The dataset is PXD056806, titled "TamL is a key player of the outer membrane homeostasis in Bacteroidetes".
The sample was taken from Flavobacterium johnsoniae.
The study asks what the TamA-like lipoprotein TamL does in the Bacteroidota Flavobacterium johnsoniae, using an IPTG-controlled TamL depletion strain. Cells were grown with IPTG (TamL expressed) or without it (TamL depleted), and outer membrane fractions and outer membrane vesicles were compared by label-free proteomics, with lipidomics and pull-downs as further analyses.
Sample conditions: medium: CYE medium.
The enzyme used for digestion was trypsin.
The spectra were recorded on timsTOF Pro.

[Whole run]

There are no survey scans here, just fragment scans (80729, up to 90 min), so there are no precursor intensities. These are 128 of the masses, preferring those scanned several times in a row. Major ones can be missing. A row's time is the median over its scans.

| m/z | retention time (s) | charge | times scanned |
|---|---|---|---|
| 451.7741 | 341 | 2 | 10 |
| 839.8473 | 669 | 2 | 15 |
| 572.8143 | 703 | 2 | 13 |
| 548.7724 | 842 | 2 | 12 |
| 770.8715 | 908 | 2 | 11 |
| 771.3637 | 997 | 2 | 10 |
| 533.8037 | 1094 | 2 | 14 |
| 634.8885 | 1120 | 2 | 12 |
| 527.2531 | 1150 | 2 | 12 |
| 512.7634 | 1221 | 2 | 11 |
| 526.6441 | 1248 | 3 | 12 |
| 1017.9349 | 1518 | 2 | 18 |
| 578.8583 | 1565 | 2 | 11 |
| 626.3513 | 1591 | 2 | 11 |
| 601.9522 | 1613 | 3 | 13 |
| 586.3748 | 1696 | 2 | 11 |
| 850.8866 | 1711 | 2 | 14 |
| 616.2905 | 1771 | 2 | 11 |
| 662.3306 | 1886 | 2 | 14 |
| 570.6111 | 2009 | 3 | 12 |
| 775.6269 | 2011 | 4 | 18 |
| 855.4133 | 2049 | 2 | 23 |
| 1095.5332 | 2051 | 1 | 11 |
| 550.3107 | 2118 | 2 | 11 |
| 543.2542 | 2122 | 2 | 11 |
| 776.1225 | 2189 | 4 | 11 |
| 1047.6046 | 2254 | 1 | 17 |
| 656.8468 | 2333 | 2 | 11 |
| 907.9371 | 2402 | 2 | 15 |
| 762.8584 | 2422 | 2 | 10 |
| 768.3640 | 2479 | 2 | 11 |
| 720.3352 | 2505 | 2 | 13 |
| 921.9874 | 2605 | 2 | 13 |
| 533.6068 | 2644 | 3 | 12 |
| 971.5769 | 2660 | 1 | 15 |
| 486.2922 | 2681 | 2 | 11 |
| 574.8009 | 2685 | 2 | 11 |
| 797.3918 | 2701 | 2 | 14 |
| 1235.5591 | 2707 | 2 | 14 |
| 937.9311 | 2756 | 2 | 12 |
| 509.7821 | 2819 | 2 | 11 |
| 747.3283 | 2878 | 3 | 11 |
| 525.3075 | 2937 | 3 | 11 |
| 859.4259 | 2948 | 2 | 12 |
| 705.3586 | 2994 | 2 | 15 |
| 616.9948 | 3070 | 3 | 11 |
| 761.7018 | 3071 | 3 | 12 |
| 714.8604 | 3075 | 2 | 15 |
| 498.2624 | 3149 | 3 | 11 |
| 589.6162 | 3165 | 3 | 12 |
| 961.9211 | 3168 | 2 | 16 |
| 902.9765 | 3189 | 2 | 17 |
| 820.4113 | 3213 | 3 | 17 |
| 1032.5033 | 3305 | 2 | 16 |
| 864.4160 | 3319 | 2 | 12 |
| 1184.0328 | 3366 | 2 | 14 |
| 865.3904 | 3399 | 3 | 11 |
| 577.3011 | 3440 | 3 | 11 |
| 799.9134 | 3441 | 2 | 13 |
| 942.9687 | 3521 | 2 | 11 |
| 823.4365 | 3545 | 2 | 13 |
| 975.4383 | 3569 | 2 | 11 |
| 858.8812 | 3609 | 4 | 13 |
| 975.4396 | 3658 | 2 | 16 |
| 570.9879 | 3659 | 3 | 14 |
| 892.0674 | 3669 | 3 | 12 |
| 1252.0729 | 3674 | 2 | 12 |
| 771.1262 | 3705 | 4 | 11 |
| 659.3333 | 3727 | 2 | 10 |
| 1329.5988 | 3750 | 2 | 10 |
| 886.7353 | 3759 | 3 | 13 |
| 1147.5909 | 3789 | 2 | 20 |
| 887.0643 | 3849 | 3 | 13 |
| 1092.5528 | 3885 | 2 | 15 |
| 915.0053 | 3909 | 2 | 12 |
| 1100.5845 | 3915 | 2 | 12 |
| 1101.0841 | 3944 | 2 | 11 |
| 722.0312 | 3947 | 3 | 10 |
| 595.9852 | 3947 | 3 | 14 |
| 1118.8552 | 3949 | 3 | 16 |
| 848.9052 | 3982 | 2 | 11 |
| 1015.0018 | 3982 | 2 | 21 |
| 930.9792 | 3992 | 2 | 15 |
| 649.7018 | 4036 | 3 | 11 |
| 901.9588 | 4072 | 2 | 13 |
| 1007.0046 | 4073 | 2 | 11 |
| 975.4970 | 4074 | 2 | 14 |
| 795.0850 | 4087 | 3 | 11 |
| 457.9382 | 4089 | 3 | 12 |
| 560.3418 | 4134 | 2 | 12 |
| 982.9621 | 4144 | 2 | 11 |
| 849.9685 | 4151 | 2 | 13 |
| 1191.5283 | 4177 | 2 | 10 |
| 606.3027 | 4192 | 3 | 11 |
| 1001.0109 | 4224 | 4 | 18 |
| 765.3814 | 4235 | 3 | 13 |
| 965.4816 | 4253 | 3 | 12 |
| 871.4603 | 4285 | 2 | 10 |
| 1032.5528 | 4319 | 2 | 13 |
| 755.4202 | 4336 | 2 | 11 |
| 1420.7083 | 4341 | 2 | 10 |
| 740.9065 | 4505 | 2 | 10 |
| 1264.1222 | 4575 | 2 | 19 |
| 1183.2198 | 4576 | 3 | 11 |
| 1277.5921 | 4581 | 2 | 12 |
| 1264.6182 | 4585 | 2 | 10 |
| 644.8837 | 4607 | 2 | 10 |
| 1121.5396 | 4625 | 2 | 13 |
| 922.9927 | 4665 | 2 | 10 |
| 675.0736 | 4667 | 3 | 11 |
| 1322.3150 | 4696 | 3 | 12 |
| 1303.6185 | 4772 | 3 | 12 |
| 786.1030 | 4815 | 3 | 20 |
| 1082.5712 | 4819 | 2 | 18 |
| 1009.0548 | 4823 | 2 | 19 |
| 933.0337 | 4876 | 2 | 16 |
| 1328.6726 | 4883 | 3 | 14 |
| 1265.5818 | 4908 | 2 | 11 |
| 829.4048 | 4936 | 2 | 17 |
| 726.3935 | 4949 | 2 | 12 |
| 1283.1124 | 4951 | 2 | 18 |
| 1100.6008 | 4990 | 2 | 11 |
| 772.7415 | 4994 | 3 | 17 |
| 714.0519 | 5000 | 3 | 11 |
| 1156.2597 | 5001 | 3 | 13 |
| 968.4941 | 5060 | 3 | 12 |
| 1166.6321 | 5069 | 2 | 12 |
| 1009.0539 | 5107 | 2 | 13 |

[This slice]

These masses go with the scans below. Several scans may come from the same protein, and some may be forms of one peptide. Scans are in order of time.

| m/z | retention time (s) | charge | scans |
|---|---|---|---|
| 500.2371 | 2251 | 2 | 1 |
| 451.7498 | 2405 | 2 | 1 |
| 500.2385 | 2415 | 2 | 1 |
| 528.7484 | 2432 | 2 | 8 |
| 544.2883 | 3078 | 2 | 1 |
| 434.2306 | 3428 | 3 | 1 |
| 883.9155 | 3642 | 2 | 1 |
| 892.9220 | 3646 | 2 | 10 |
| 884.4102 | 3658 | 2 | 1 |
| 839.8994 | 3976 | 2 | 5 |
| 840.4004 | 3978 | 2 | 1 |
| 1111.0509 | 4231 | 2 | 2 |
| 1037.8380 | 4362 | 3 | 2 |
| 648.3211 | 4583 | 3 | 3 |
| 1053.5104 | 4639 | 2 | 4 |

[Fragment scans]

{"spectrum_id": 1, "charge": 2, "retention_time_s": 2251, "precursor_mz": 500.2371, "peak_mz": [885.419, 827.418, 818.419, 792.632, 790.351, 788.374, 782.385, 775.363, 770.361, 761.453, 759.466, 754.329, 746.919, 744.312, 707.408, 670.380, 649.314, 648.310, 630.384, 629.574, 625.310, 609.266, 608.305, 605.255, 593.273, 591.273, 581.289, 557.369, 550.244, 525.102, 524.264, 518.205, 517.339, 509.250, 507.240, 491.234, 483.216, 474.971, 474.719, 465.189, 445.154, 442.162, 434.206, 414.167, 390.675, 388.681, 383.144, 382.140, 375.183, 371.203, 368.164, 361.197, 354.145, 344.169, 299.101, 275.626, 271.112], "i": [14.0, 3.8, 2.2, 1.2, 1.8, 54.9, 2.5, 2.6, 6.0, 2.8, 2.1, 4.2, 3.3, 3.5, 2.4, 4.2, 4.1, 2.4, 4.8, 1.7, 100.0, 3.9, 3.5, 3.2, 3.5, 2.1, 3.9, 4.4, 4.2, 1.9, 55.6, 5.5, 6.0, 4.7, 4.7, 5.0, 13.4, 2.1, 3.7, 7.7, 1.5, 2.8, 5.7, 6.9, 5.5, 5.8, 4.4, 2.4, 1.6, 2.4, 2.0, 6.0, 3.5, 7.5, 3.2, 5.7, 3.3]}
Proposed sequence: NPYTYWR [very strong]
Protein: Outer membrane receptor proteins, mostly Fe transport (SAMN05444388_101690, A0A1M5H4G5)
Interpreted peaks: 344.17 y(2)-NH3; 361.20 y(2); 434.21 y(6)-H2O 2+; 491.23 precursor-H2O 2+; 507.24 y(3)-NH3; 524.26 y(3); 625.31 y(4); 770.36 y(5)-H2O; 788.37 y(5); 885.42 y(6)

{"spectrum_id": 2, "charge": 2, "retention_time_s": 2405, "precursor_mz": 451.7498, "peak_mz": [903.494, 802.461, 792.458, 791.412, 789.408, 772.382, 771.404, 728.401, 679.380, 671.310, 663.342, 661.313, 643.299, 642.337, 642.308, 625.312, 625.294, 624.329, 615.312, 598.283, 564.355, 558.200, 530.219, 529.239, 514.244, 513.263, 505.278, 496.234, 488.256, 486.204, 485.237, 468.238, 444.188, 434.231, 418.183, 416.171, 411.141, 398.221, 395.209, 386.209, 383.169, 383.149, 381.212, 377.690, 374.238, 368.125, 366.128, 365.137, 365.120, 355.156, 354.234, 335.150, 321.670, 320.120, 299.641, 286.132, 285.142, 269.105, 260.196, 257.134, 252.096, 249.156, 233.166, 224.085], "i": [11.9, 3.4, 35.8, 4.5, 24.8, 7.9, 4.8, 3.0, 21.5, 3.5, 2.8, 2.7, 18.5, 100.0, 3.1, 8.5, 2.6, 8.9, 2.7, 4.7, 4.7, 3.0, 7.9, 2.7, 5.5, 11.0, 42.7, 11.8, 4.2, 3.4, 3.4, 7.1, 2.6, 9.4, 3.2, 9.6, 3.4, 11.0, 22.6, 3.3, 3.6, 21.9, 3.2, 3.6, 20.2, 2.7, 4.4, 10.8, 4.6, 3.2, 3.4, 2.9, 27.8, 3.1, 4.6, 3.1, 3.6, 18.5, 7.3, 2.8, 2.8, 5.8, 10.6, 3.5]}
Proposed sequence: LFHMNLK [very strong]
Protein: Outer membrane receptor proteins, mostly Fe transport (SAMN05444388_101690, A0A1M5H4G5)
Interpreted peaks: 233.17 a(2); 260.20 y(2); 269.11 internal HM; 321.67 y(5) 2+; 374.24 y(3); 383.15 internal HMN; 395.21 y(6) 2+; 398.22 b(3); 416.17 internal FHM; 488.26 y(4)-NH3; 496.23 internal HMNL; 505.28 y(4); 530.22 internal FHMN; 625.29 b(5)-H2O; 625.31 y(5)-NH3; 642.34 y(5); 643.30 b(5); 772.38 y(6)-NH3; 789.41 y(6)

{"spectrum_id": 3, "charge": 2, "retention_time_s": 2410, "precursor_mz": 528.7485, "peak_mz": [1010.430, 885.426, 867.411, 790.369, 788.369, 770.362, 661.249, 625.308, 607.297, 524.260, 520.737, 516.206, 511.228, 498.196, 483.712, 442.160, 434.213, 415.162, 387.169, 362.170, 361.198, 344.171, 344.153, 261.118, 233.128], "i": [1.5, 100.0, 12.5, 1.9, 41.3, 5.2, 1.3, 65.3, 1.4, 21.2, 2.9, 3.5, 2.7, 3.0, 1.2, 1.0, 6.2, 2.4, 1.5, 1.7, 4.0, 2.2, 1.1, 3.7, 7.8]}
Against scan 1, the neutral mass is about 57.02 Da heavier. Recurring here: scan 1's y(2), y(3), y(4), y(5) and y(6).
Proposed sequence: GNPYTYWR [very strong]
Protein: Outer membrane receptor proteins, mostly Fe transport (SAMN05444388_101690, A0A1M5H4G5)
Interpreted peaks: 344.17 y(2)-NH3; 361.20 y(2); 362.17 internal PYT; 415.16 b(4)-NH3; 434.21 y(6)-H2O 2+; 516.21 b(5)-NH3; 524.26 y(3); 607.30 y(4)-H2O; 625.31 y(4); 770.36 y(5)-H2O; 788.37 y(5); 867.41 y(6)-H2O; 885.43 y(6)

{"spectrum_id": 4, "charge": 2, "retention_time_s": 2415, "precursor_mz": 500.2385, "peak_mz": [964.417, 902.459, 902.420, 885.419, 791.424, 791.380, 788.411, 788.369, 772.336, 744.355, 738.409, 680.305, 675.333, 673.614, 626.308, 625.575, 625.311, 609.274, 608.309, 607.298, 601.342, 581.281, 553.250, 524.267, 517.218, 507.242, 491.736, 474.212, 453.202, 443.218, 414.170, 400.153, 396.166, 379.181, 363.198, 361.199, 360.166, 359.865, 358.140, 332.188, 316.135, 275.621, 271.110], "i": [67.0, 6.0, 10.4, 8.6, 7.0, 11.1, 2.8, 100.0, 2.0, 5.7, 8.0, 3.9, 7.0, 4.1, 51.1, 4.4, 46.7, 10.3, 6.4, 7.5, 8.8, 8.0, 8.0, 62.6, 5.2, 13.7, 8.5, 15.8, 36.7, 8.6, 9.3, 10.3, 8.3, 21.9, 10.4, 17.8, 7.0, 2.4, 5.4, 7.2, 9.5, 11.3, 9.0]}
Same precursor as scan 1, but 3 min later. The peaks in common include that scan's y(2), y(3), y(4), y(5) and y(6).
Proposed sequence: NPYTYWR [very strong]
Protein: Outer membrane receptor proteins, mostly Fe transport (SAMN05444388_101690, A0A1M5H4G5)
Interpreted peaks: 358.14 b(3)-NH3; 361.20 y(2); 443.22 y(6) 2+; 507.24 y(3)-NH3; 524.27 y(3); 607.30 y(4)-H2O; 625.31 y(4); 788.37 y(5); 885.42 y(6)

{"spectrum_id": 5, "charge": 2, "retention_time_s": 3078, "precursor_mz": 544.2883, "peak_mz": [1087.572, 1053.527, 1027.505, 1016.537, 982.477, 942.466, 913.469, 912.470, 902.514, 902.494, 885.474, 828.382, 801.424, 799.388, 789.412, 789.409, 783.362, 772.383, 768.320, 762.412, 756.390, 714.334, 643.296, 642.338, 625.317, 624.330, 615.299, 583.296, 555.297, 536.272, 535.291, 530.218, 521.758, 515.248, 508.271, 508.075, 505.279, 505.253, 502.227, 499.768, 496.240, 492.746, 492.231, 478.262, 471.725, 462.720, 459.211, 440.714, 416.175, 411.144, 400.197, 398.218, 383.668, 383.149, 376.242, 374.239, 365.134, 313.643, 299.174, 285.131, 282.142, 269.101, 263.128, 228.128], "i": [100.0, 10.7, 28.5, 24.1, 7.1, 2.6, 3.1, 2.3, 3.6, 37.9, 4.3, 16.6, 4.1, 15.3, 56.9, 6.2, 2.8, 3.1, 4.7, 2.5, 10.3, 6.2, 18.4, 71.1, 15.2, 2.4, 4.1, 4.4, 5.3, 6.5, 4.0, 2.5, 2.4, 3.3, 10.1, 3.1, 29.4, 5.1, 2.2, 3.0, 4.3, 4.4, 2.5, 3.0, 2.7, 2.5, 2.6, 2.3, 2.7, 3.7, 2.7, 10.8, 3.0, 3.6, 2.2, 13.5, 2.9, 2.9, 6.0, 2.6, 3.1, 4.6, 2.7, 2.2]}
Compared with scan 2, the neutral mass is about 185.08 Da heavier. The peaks in common include scan 2's y(3), y(4), y(5) and y(6). Moved by the same mass: scan 2's b(3) to 583.30 (b(5) here), b(5) to 828.38 (b(7) here).
Proposed sequence: ANLFHMNLK [very strong]
Protein: Outer membrane receptor proteins, mostly Fe transport (SAMN05444388_101690, A0A1M5H4G5)
Interpreted peaks: 282.14 b(3)-NH3; 299.17 b(3); 374.24 y(3); 383.15 internal HMN; 398.22 internal LFH; 416.18 internal FHM; 462.72 b(8)-NH3 2+; 505.28 y(4); 530.22 internal FHMN; 535.29 precursor-H2O 2+; 583.30 b(5); 625.32 y(5)-NH3; 642.34 y(5); 714.33 b(6); 772.38 y(6)-NH3; 789.41 y(6); 828.38 b(7); 885.47 y(7)-NH3; 902.49 y(7); 1016.54 y(8); 1087.57 precursor

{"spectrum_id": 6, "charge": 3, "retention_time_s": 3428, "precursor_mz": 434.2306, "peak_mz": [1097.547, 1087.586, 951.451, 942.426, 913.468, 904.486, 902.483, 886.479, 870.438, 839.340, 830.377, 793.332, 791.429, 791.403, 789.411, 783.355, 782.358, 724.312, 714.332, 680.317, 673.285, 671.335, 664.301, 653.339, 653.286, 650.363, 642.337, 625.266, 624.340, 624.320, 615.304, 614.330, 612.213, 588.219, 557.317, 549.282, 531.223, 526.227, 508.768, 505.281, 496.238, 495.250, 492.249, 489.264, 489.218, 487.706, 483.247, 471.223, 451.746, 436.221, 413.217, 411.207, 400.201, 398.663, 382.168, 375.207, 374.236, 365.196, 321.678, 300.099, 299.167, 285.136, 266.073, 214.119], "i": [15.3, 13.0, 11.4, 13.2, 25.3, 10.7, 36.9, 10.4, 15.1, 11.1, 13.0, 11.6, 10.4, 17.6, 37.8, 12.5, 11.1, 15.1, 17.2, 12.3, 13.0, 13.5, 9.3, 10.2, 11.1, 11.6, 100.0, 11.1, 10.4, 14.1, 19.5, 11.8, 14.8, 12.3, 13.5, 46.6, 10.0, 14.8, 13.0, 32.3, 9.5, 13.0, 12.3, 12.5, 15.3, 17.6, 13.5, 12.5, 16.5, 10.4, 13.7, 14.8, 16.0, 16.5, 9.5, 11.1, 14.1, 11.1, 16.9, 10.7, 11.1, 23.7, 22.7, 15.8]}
Relative to scan 5, this peptide measures about 213.11 Da heavier. Recurring here: scan 5's y(3), y(4), y(5), y(6) and y(7).
Proposed sequence: VNANLFHMNLK [very strong]
Protein: Outer membrane receptor proteins, mostly Fe transport (SAMN05444388_101690, A0A1M5H4G5)
Interpreted peaks: 214.12 b(2); 321.68 y(5) 2+; 374.24 y(3); 382.17 b(4)-NH3; 413.22 internal NANL; 451.75 y(7) 2+; 495.25 b(5)-NH3; 505.28 y(4); 508.77 y(8) 2+; 642.34 y(5); 789.41 y(6); 902.48 y(7); 1087.59 y(9)

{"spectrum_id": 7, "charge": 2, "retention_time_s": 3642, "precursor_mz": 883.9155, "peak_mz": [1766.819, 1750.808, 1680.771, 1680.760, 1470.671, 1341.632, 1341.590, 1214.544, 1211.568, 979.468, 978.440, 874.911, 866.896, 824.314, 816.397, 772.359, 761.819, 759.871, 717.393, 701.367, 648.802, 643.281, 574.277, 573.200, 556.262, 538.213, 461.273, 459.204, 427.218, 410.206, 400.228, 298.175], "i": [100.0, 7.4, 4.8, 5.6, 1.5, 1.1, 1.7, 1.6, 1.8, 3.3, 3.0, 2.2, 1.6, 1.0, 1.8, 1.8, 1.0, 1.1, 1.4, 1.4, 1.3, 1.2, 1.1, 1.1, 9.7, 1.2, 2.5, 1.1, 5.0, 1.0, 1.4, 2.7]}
Proposed sequence: SPIEESFYD(-h2o)NAANLSK [very weak]; alternatively SPIEES(-h2o)FYDNAANLSK [very weak]
These differ only in where the modification sits.
Protein: Outer membrane receptor proteins, mostly Fe transport (SAMN05444388_101690, A0A1M5H4G5), if the peptide is right
Interpreted peaks (best match): 298.18 b(3); 427.22 b(4); 461.27 y(4); 556.26 b(5); 717.39 y(7); 772.36 b(7)-H2O; 874.91 precursor-H2O 2+; 1211.57 y(11); 1766.82 precursor

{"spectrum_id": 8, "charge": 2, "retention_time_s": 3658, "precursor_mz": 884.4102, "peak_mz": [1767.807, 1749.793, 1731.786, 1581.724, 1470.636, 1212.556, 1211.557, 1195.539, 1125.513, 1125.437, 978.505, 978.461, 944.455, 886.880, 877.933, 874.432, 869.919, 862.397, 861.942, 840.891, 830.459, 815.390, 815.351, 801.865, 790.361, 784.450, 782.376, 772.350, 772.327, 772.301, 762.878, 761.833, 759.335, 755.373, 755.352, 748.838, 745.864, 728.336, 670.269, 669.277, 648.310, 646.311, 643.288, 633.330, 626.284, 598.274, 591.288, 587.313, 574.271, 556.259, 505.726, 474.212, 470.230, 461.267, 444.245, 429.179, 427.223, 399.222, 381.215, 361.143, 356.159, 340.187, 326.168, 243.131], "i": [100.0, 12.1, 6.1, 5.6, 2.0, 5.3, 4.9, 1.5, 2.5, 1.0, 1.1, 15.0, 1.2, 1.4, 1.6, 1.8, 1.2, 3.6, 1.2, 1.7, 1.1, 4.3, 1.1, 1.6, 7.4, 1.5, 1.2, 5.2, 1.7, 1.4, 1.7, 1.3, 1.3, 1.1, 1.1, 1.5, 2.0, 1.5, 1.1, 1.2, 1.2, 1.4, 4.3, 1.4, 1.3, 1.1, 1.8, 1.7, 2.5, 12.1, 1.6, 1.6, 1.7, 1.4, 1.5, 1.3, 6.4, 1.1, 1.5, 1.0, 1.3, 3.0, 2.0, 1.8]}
Proposed sequence: SPIEESFYDNAADLS(-h2o)K [weak]; alternatively SPIEESFYDNAAD(-h2o)LSK [very weak]
These differ only in where the modification sits.
Protein: Outer membrane receptor proteins, mostly Fe transport (SAMN05444388_101690, A0A1M5H4G5) (or a close relative)
Interpreted peaks (best match): 340.19 internal PIE; 399.22 a(4); 427.22 b(4); 444.25 y(4); 556.26 b(5); 598.27 y(11)-NH3 2+; 643.29 b(6); 772.35 b(7)-H2O; 790.36 b(7); 815.39 y(8); 840.89 y(15) 2+; 978.46 y(9); 1125.51 y(10); 1195.54 y(11)-NH3; 1212.56 y(11); 1470.64 y(13); 1767.81 precursor

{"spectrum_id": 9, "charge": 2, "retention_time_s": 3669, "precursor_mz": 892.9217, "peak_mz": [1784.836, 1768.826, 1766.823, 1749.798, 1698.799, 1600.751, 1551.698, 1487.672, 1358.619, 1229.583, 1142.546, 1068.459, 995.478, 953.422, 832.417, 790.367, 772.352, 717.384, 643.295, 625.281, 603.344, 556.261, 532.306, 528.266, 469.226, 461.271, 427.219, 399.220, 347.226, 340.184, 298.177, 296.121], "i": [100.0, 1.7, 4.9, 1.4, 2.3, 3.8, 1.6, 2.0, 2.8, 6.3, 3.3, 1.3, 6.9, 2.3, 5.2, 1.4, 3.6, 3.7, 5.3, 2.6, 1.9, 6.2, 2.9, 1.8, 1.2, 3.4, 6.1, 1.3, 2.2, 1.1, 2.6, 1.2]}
Proposed sequence: SPIEESFYDNAANLSK [very strong]
Protein: Outer membrane receptor proteins, mostly Fe transport (SAMN05444388_101690, A0A1M5H4G5)
Interpreted peaks: 298.18 b(3); 340.18 internal PIE; 347.23 y(3); 427.22 b(4); 461.27 y(4); 469.23 internal PIEE; 528.27 a(5); 532.31 y(5); 556.26 b(5); 603.34 y(6); 625.28 b(6)-H2O; 643.30 b(6); 717.38 y(7); 772.35 b(7)-H2O; 790.37 b(7); 832.42 y(8); 953.42 b(8); 995.48 y(9); 1068.46 b(9); 1142.55 y(10); 1229.58 y(11); 1358.62 y(12); 1487.67 y(13); 1551.70 b(14); 1600.75 y(14); 1784.84 precursor

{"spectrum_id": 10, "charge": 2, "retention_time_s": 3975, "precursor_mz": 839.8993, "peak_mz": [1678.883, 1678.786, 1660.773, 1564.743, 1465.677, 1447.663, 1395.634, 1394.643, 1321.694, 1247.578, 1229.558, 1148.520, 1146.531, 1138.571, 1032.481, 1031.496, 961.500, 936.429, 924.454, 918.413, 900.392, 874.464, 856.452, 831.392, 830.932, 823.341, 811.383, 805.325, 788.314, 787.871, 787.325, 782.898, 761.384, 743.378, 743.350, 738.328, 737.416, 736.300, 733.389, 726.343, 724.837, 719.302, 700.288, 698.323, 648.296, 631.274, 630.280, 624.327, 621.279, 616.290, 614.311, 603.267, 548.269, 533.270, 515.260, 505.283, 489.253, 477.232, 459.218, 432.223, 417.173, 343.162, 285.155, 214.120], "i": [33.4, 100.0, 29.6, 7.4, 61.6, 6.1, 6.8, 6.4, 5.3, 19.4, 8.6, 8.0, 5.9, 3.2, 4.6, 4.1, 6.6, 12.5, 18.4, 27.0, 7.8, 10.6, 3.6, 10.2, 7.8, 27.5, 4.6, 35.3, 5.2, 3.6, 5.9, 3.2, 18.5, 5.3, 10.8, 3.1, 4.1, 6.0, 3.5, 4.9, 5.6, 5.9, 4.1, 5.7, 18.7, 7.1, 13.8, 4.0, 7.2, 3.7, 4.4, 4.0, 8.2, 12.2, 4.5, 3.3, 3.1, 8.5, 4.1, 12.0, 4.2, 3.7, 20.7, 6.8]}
Proposed sequence: NVAFTDILS(-h2o)DGSSENK [weak]; alternatively NVAFTDILSD(-h2o)GSSENK [very weak]; alternatively NVAFTDILSDGS(-h2o)SENK [very weak]; alternatively NVAFTDILSDGSS(-h2o)ENK [very weak]
These differ only in where the modification sits.
Protein: Outer membrane receptor proteins, mostly Fe transport (SAMN05444388_101690, A0A1M5H4G5)
Interpreted peaks (best match): 214.12 b(2); 285.16 b(3); 432.22 b(4); 459.22 y(4)-H2O; 477.23 y(4); 515.26 b(5)-H2O; 533.27 b(5); 603.27 y(6)-H2O; 621.28 y(6); 630.28 b(6)-H2O; 631.27 b(6)-NH3; 648.30 b(6); 724.84 y(14)-NH3 2+; 733.39 a(7); 736.30 y(7); 743.38 b(7)-H2O; 761.38 b(7); 787.33 y(8)-H2O; 788.31 y(8)-NH3; 805.33 y(8); 831.39 precursor-NH3 2+; 856.45 b(8)-H2O; 874.46 b(8); 900.39 y(9)-H2O; 918.41 y(9); 1031.50 y(10); 1146.53 y(11); 1229.56 y(12)-H2O; 1247.58 y(12); 1394.64 y(13); 1447.66 y(14)-H2O; 1465.68 y(14); 1564.74 y(15); 1678.79 precursor

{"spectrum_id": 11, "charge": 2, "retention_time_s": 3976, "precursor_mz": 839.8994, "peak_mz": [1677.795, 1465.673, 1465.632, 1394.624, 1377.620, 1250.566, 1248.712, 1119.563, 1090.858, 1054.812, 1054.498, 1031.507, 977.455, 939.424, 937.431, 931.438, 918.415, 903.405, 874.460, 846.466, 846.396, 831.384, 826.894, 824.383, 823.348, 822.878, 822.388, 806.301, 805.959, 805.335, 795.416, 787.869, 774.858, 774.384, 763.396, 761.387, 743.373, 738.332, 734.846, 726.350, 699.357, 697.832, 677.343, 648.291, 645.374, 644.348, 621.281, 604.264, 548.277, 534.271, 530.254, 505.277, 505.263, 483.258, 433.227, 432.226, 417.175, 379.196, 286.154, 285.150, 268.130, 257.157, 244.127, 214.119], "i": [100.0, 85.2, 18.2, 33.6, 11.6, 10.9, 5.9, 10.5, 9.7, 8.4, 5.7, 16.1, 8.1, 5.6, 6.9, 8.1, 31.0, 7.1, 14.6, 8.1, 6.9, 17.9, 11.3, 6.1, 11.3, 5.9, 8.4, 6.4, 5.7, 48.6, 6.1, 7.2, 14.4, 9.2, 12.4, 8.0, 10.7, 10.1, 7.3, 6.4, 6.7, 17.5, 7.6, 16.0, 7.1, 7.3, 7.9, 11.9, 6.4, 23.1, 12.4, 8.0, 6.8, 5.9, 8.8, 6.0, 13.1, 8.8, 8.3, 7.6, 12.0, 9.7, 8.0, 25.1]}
Proposed sequence: NVAFTDILS(-h2o)DGSSENK [very weak]; alternatively NVAFTDILSD(-h2o)GSSENK [very weak]
These differ only in where the modification sits.
Protein: Outer membrane receptor proteins, mostly Fe transport (SAMN05444388_101690, A0A1M5H4G5), if the peptide is right
Interpreted peaks (best match): 214.12 b(2); 244.13 y(2)-NH3; 257.16 a(3); 268.13 b(3)-NH3; 432.23 b(4); 604.26 y(6)-NH3; 621.28 y(6); 648.29 b(6); 697.83 y(13) 2+; 743.37 b(7)-H2O; 761.39 b(7); 805.34 y(8); 831.38 precursor-NH3 2+; 874.46 b(8); 918.42 y(9); 1031.51 y(10); 1377.62 y(13)-NH3; 1394.62 y(13); 1465.67 y(14)

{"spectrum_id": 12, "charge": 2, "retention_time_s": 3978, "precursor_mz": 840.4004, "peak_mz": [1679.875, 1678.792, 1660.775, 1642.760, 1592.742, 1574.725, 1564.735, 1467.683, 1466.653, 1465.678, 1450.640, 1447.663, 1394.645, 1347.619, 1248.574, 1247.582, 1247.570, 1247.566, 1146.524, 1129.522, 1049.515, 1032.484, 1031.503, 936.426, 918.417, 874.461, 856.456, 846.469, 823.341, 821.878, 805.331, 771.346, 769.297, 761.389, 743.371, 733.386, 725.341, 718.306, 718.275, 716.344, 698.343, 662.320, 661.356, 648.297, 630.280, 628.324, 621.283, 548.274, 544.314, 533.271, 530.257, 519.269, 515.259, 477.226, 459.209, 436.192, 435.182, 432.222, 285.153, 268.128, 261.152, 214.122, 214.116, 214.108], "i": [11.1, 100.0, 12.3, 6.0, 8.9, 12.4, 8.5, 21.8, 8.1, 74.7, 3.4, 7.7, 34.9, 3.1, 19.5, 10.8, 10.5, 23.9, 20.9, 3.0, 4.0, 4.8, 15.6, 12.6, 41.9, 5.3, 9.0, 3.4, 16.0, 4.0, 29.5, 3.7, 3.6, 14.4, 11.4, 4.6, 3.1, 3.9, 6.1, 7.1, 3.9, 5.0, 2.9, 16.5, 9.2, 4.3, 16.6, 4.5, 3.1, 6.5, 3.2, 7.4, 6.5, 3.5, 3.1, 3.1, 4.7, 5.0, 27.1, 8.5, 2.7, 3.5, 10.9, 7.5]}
Proposed sequence: no reliable match

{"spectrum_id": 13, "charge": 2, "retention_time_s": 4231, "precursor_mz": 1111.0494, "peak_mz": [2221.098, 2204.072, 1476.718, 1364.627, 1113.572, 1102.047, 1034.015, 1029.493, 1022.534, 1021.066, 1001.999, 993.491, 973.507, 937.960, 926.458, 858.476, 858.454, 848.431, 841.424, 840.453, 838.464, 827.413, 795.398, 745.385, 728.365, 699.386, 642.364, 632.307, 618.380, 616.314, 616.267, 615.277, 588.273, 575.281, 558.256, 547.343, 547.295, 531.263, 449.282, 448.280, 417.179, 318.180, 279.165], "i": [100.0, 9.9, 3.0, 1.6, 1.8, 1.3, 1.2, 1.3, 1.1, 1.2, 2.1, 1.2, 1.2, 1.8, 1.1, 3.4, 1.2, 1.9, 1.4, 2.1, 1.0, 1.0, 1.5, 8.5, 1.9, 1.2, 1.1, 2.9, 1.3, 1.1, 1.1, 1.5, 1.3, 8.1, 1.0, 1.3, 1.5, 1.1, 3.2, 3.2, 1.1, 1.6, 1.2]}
Proposed sequence: FAENLGILDNNTADDAVTTVK [very strong]
Protein: Outer membrane receptor proteins, mostly Fe transport (SAMN05444388_101690, A0A1M5H4G5)
Interpreted peaks: 448.28 y(4); 547.34 y(5); 558.26 b(5)-NH3; 575.28 b(5); 615.28 b(6)-NH3; 618.38 y(6); 632.31 b(6); 728.37 b(7)-NH3; 745.39 b(7); 795.40 y(15) 2+; 840.45 b(8)-H2O; 848.43 y(8); 858.48 b(8); 973.51 b(9); 993.49 y(19)-NH3 2+; 1002.00 y(19) 2+; 1102.05 precursor-H2O 2+; 1476.72 y(14); 2221.10 precursor

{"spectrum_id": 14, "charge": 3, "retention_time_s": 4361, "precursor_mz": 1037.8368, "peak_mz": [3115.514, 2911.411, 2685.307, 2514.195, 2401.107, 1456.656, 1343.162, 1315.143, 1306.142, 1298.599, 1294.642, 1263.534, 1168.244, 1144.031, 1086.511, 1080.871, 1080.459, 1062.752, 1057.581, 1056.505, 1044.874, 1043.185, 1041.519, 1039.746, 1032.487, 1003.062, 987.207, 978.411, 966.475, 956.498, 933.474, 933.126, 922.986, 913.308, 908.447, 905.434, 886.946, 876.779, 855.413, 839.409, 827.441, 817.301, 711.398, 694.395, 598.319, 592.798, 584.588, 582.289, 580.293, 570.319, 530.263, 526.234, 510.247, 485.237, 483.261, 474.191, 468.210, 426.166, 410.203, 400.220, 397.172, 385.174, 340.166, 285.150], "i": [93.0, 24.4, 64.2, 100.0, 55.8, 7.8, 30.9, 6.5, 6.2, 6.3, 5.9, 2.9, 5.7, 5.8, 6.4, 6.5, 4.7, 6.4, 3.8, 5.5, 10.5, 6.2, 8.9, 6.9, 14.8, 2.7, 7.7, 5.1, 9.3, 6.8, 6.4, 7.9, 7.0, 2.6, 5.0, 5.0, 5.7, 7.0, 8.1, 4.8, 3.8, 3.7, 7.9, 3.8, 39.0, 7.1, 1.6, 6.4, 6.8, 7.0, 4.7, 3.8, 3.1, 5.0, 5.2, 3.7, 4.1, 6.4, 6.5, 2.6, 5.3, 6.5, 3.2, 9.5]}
Proposed sequence: AENLGILDNNTADDAVTTVKGNPYTYWR [strong]
Protein: Outer membrane receptor proteins, mostly Fe transport (SAMN05444388_101690, A0A1M5H4G5)
Interpreted peaks: 410.20 b(4)-H2O; 468.21 b(5)-NH3; 485.24 b(5); 592.80 y(9) 2+; 598.32 b(6); 711.40 b(7); 933.13 y(25) 3+; 1056.51 y(8); 1086.51 y(19) 2+; 1294.64 b(25) 2+; 1456.66 b(14); 2401.11 y(21); 2514.20 y(22); 2911.41 y(26)

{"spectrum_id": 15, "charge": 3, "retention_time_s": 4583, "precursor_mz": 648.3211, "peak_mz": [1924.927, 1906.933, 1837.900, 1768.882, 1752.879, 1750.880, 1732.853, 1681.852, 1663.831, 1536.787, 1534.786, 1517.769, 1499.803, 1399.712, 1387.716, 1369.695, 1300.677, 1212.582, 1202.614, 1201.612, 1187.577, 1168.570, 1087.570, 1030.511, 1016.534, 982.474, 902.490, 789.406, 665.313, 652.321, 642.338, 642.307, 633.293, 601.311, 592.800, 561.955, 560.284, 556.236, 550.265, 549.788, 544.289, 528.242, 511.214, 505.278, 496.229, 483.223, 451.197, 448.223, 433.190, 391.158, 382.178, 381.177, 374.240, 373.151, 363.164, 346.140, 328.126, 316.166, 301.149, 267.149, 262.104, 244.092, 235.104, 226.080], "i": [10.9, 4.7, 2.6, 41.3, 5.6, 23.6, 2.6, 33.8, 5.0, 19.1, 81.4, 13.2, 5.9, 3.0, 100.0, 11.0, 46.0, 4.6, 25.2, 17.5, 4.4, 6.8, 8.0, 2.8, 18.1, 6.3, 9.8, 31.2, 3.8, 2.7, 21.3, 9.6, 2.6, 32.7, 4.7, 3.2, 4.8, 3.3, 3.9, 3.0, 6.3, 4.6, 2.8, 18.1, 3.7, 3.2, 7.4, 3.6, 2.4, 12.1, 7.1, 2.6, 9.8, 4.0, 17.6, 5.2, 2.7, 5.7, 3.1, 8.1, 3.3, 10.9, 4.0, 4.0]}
Relative to scan 6, the neutral mass is about 642.27 Da heavier. Shared peaks include that scan's y(3), y(4), y(5), y(6), y(7) and y(9).
Proposed sequence: SSSFFSVNANLFHMNLK [very strong]
Protein: Outer membrane receptor proteins, mostly Fe transport (SAMN05444388_101690, A0A1M5H4G5)
Interpreted peaks: 244.09 b(3)-H2O; 262.10 b(3); 301.15 internal SVN; 374.24 y(3); 382.18 internal SFF; 391.16 b(4)-H2O; 496.23 internal HMNL; 505.28 y(4); 528.24 a(5); 544.29 y(9) 2+; 556.24 b(5); 592.80 y(10)-NH3 2+; 601.31 y(10) 2+; 642.34 y(5); 789.41 y(6); 902.49 y(7); 1016.53 y(8); 1087.57 y(9); 1201.61 y(10); 1202.61 y(10) isotope; 1300.68 y(11); 1369.70 y(12)-H2O; 1387.72 y(12); 1517.77 y(13)-NH3; 1534.79 y(13); 1663.83 y(14)-H2O; 1681.85 y(14); 1750.88 y(15)-H2O; 1768.88 y(15); 1837.90 y(16)-H2O

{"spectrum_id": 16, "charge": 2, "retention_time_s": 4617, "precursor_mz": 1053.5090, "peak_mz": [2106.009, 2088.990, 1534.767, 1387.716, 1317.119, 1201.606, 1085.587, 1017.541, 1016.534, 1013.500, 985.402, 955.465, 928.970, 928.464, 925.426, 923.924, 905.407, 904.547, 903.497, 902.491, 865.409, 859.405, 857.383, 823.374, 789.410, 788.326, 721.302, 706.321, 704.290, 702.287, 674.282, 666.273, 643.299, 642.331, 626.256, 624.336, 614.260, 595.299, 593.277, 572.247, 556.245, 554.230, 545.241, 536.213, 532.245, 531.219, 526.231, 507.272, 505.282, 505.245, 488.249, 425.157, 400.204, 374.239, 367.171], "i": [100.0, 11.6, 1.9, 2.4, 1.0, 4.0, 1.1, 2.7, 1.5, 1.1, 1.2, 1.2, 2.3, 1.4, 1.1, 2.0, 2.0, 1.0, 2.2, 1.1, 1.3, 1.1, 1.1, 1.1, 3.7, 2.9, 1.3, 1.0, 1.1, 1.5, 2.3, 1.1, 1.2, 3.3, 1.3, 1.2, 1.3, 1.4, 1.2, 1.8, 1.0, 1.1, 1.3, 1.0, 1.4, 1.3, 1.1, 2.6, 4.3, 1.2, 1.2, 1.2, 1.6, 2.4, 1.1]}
Relative to scan 15, this peptide measures about 163.06 Da heavier. Recurring here: that scan's y(4), y(5), y(6), y(7), y(8), y(10), y(12) and y(13).
Proposed sequence: YSSSFFSVNANLFHMNLK [very strong]
Protein: Outer membrane receptor proteins, mostly Fe transport (SAMN05444388_101690, A0A1M5H4G5)
Interpreted peaks: 374.24 y(3); 488.25 y(4)-NH3; 505.28 y(4); 554.23 b(5)-H2O; 642.33 y(5); 788.33 b(7)-H2O; 789.41 y(6); 902.49 y(7); 905.41 b(8); 923.92 b(16) 2+; 928.46 y(16) 2+; 928.97 y(16) 2+ isotope; 1016.53 y(8); 1201.61 y(10); 1387.72 y(12); 1534.77 y(13); 2106.01 precursor

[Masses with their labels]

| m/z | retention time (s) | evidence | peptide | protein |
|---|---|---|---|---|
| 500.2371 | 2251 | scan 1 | NPYTYWR | Outer membrane receptor proteins, mostly Fe transport (A0A1M5H4G5) |
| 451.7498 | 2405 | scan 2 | LFHMNLK | Outer membrane receptor proteins, mostly Fe transport (A0A1M5H4G5) |
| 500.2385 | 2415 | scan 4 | NPYTYWR | Outer membrane receptor proteins, mostly Fe transport (A0A1M5H4G5) |
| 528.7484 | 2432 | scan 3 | GNPYTYWR | Outer membrane receptor proteins, mostly Fe transport (A0A1M5H4G5) |
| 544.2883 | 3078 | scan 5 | ANLFHMNLK | Outer membrane receptor proteins, mostly Fe transport (A0A1M5H4G5) |
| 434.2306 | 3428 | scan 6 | VNANLFHMNLK | Outer membrane receptor proteins, mostly Fe transport (A0A1M5H4G5) |
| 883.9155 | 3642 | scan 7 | SPIEESFYD(-h2o)NAANLSK (only a guess) | Outer membrane receptor proteins, mostly Fe transport (A0A1M5H4G5), if the peptide is right |
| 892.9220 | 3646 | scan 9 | SPIEESFYDNAANLSK | Outer membrane receptor proteins, mostly Fe transport (A0A1M5H4G5) |
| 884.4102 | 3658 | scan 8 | SPIEESFYDNAADLS(-h2o)K (site uncertain) | Outer membrane receptor proteins, mostly Fe transport (A0A1M5H4G5) (or a close relative) |
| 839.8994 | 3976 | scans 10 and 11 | NVAFTDILS(-h2o)DGSSENK (site uncertain) | Outer membrane receptor proteins, mostly Fe transport (A0A1M5H4G5) |
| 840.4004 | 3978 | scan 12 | unassigned | - |
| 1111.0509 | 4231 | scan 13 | FAENLGILDNNTADDAVTTVK | Outer membrane receptor proteins, mostly Fe transport (A0A1M5H4G5) |
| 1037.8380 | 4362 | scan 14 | AENLGILDNNTADDAVTTVKGNPYTYWR | Outer membrane receptor proteins, mostly Fe transport (A0A1M5H4G5) |
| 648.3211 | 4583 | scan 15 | SSSFFSVNANLFHMNLK | Outer membrane receptor proteins, mostly Fe transport (A0A1M5H4G5) |
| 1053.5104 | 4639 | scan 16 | YSSSFFSVNANLFHMNLK | Outer membrane receptor proteins, mostly Fe transport (A0A1M5H4G5) |

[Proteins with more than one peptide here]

- Scans 1, 2, 3, 4, 5, 6, 8, 9, 10, 13, 14, 15 and 16: 12 peptides of Outer membrane receptor proteins, mostly Fe transport (SAMN05444388_101690, A0A1M5H4G5). These scans cover residues 595-623, 655-670 and 685-718 of its 879 residues. 1 of the peptides could also come from a close relative. Scans 7 and 11 may belong here too.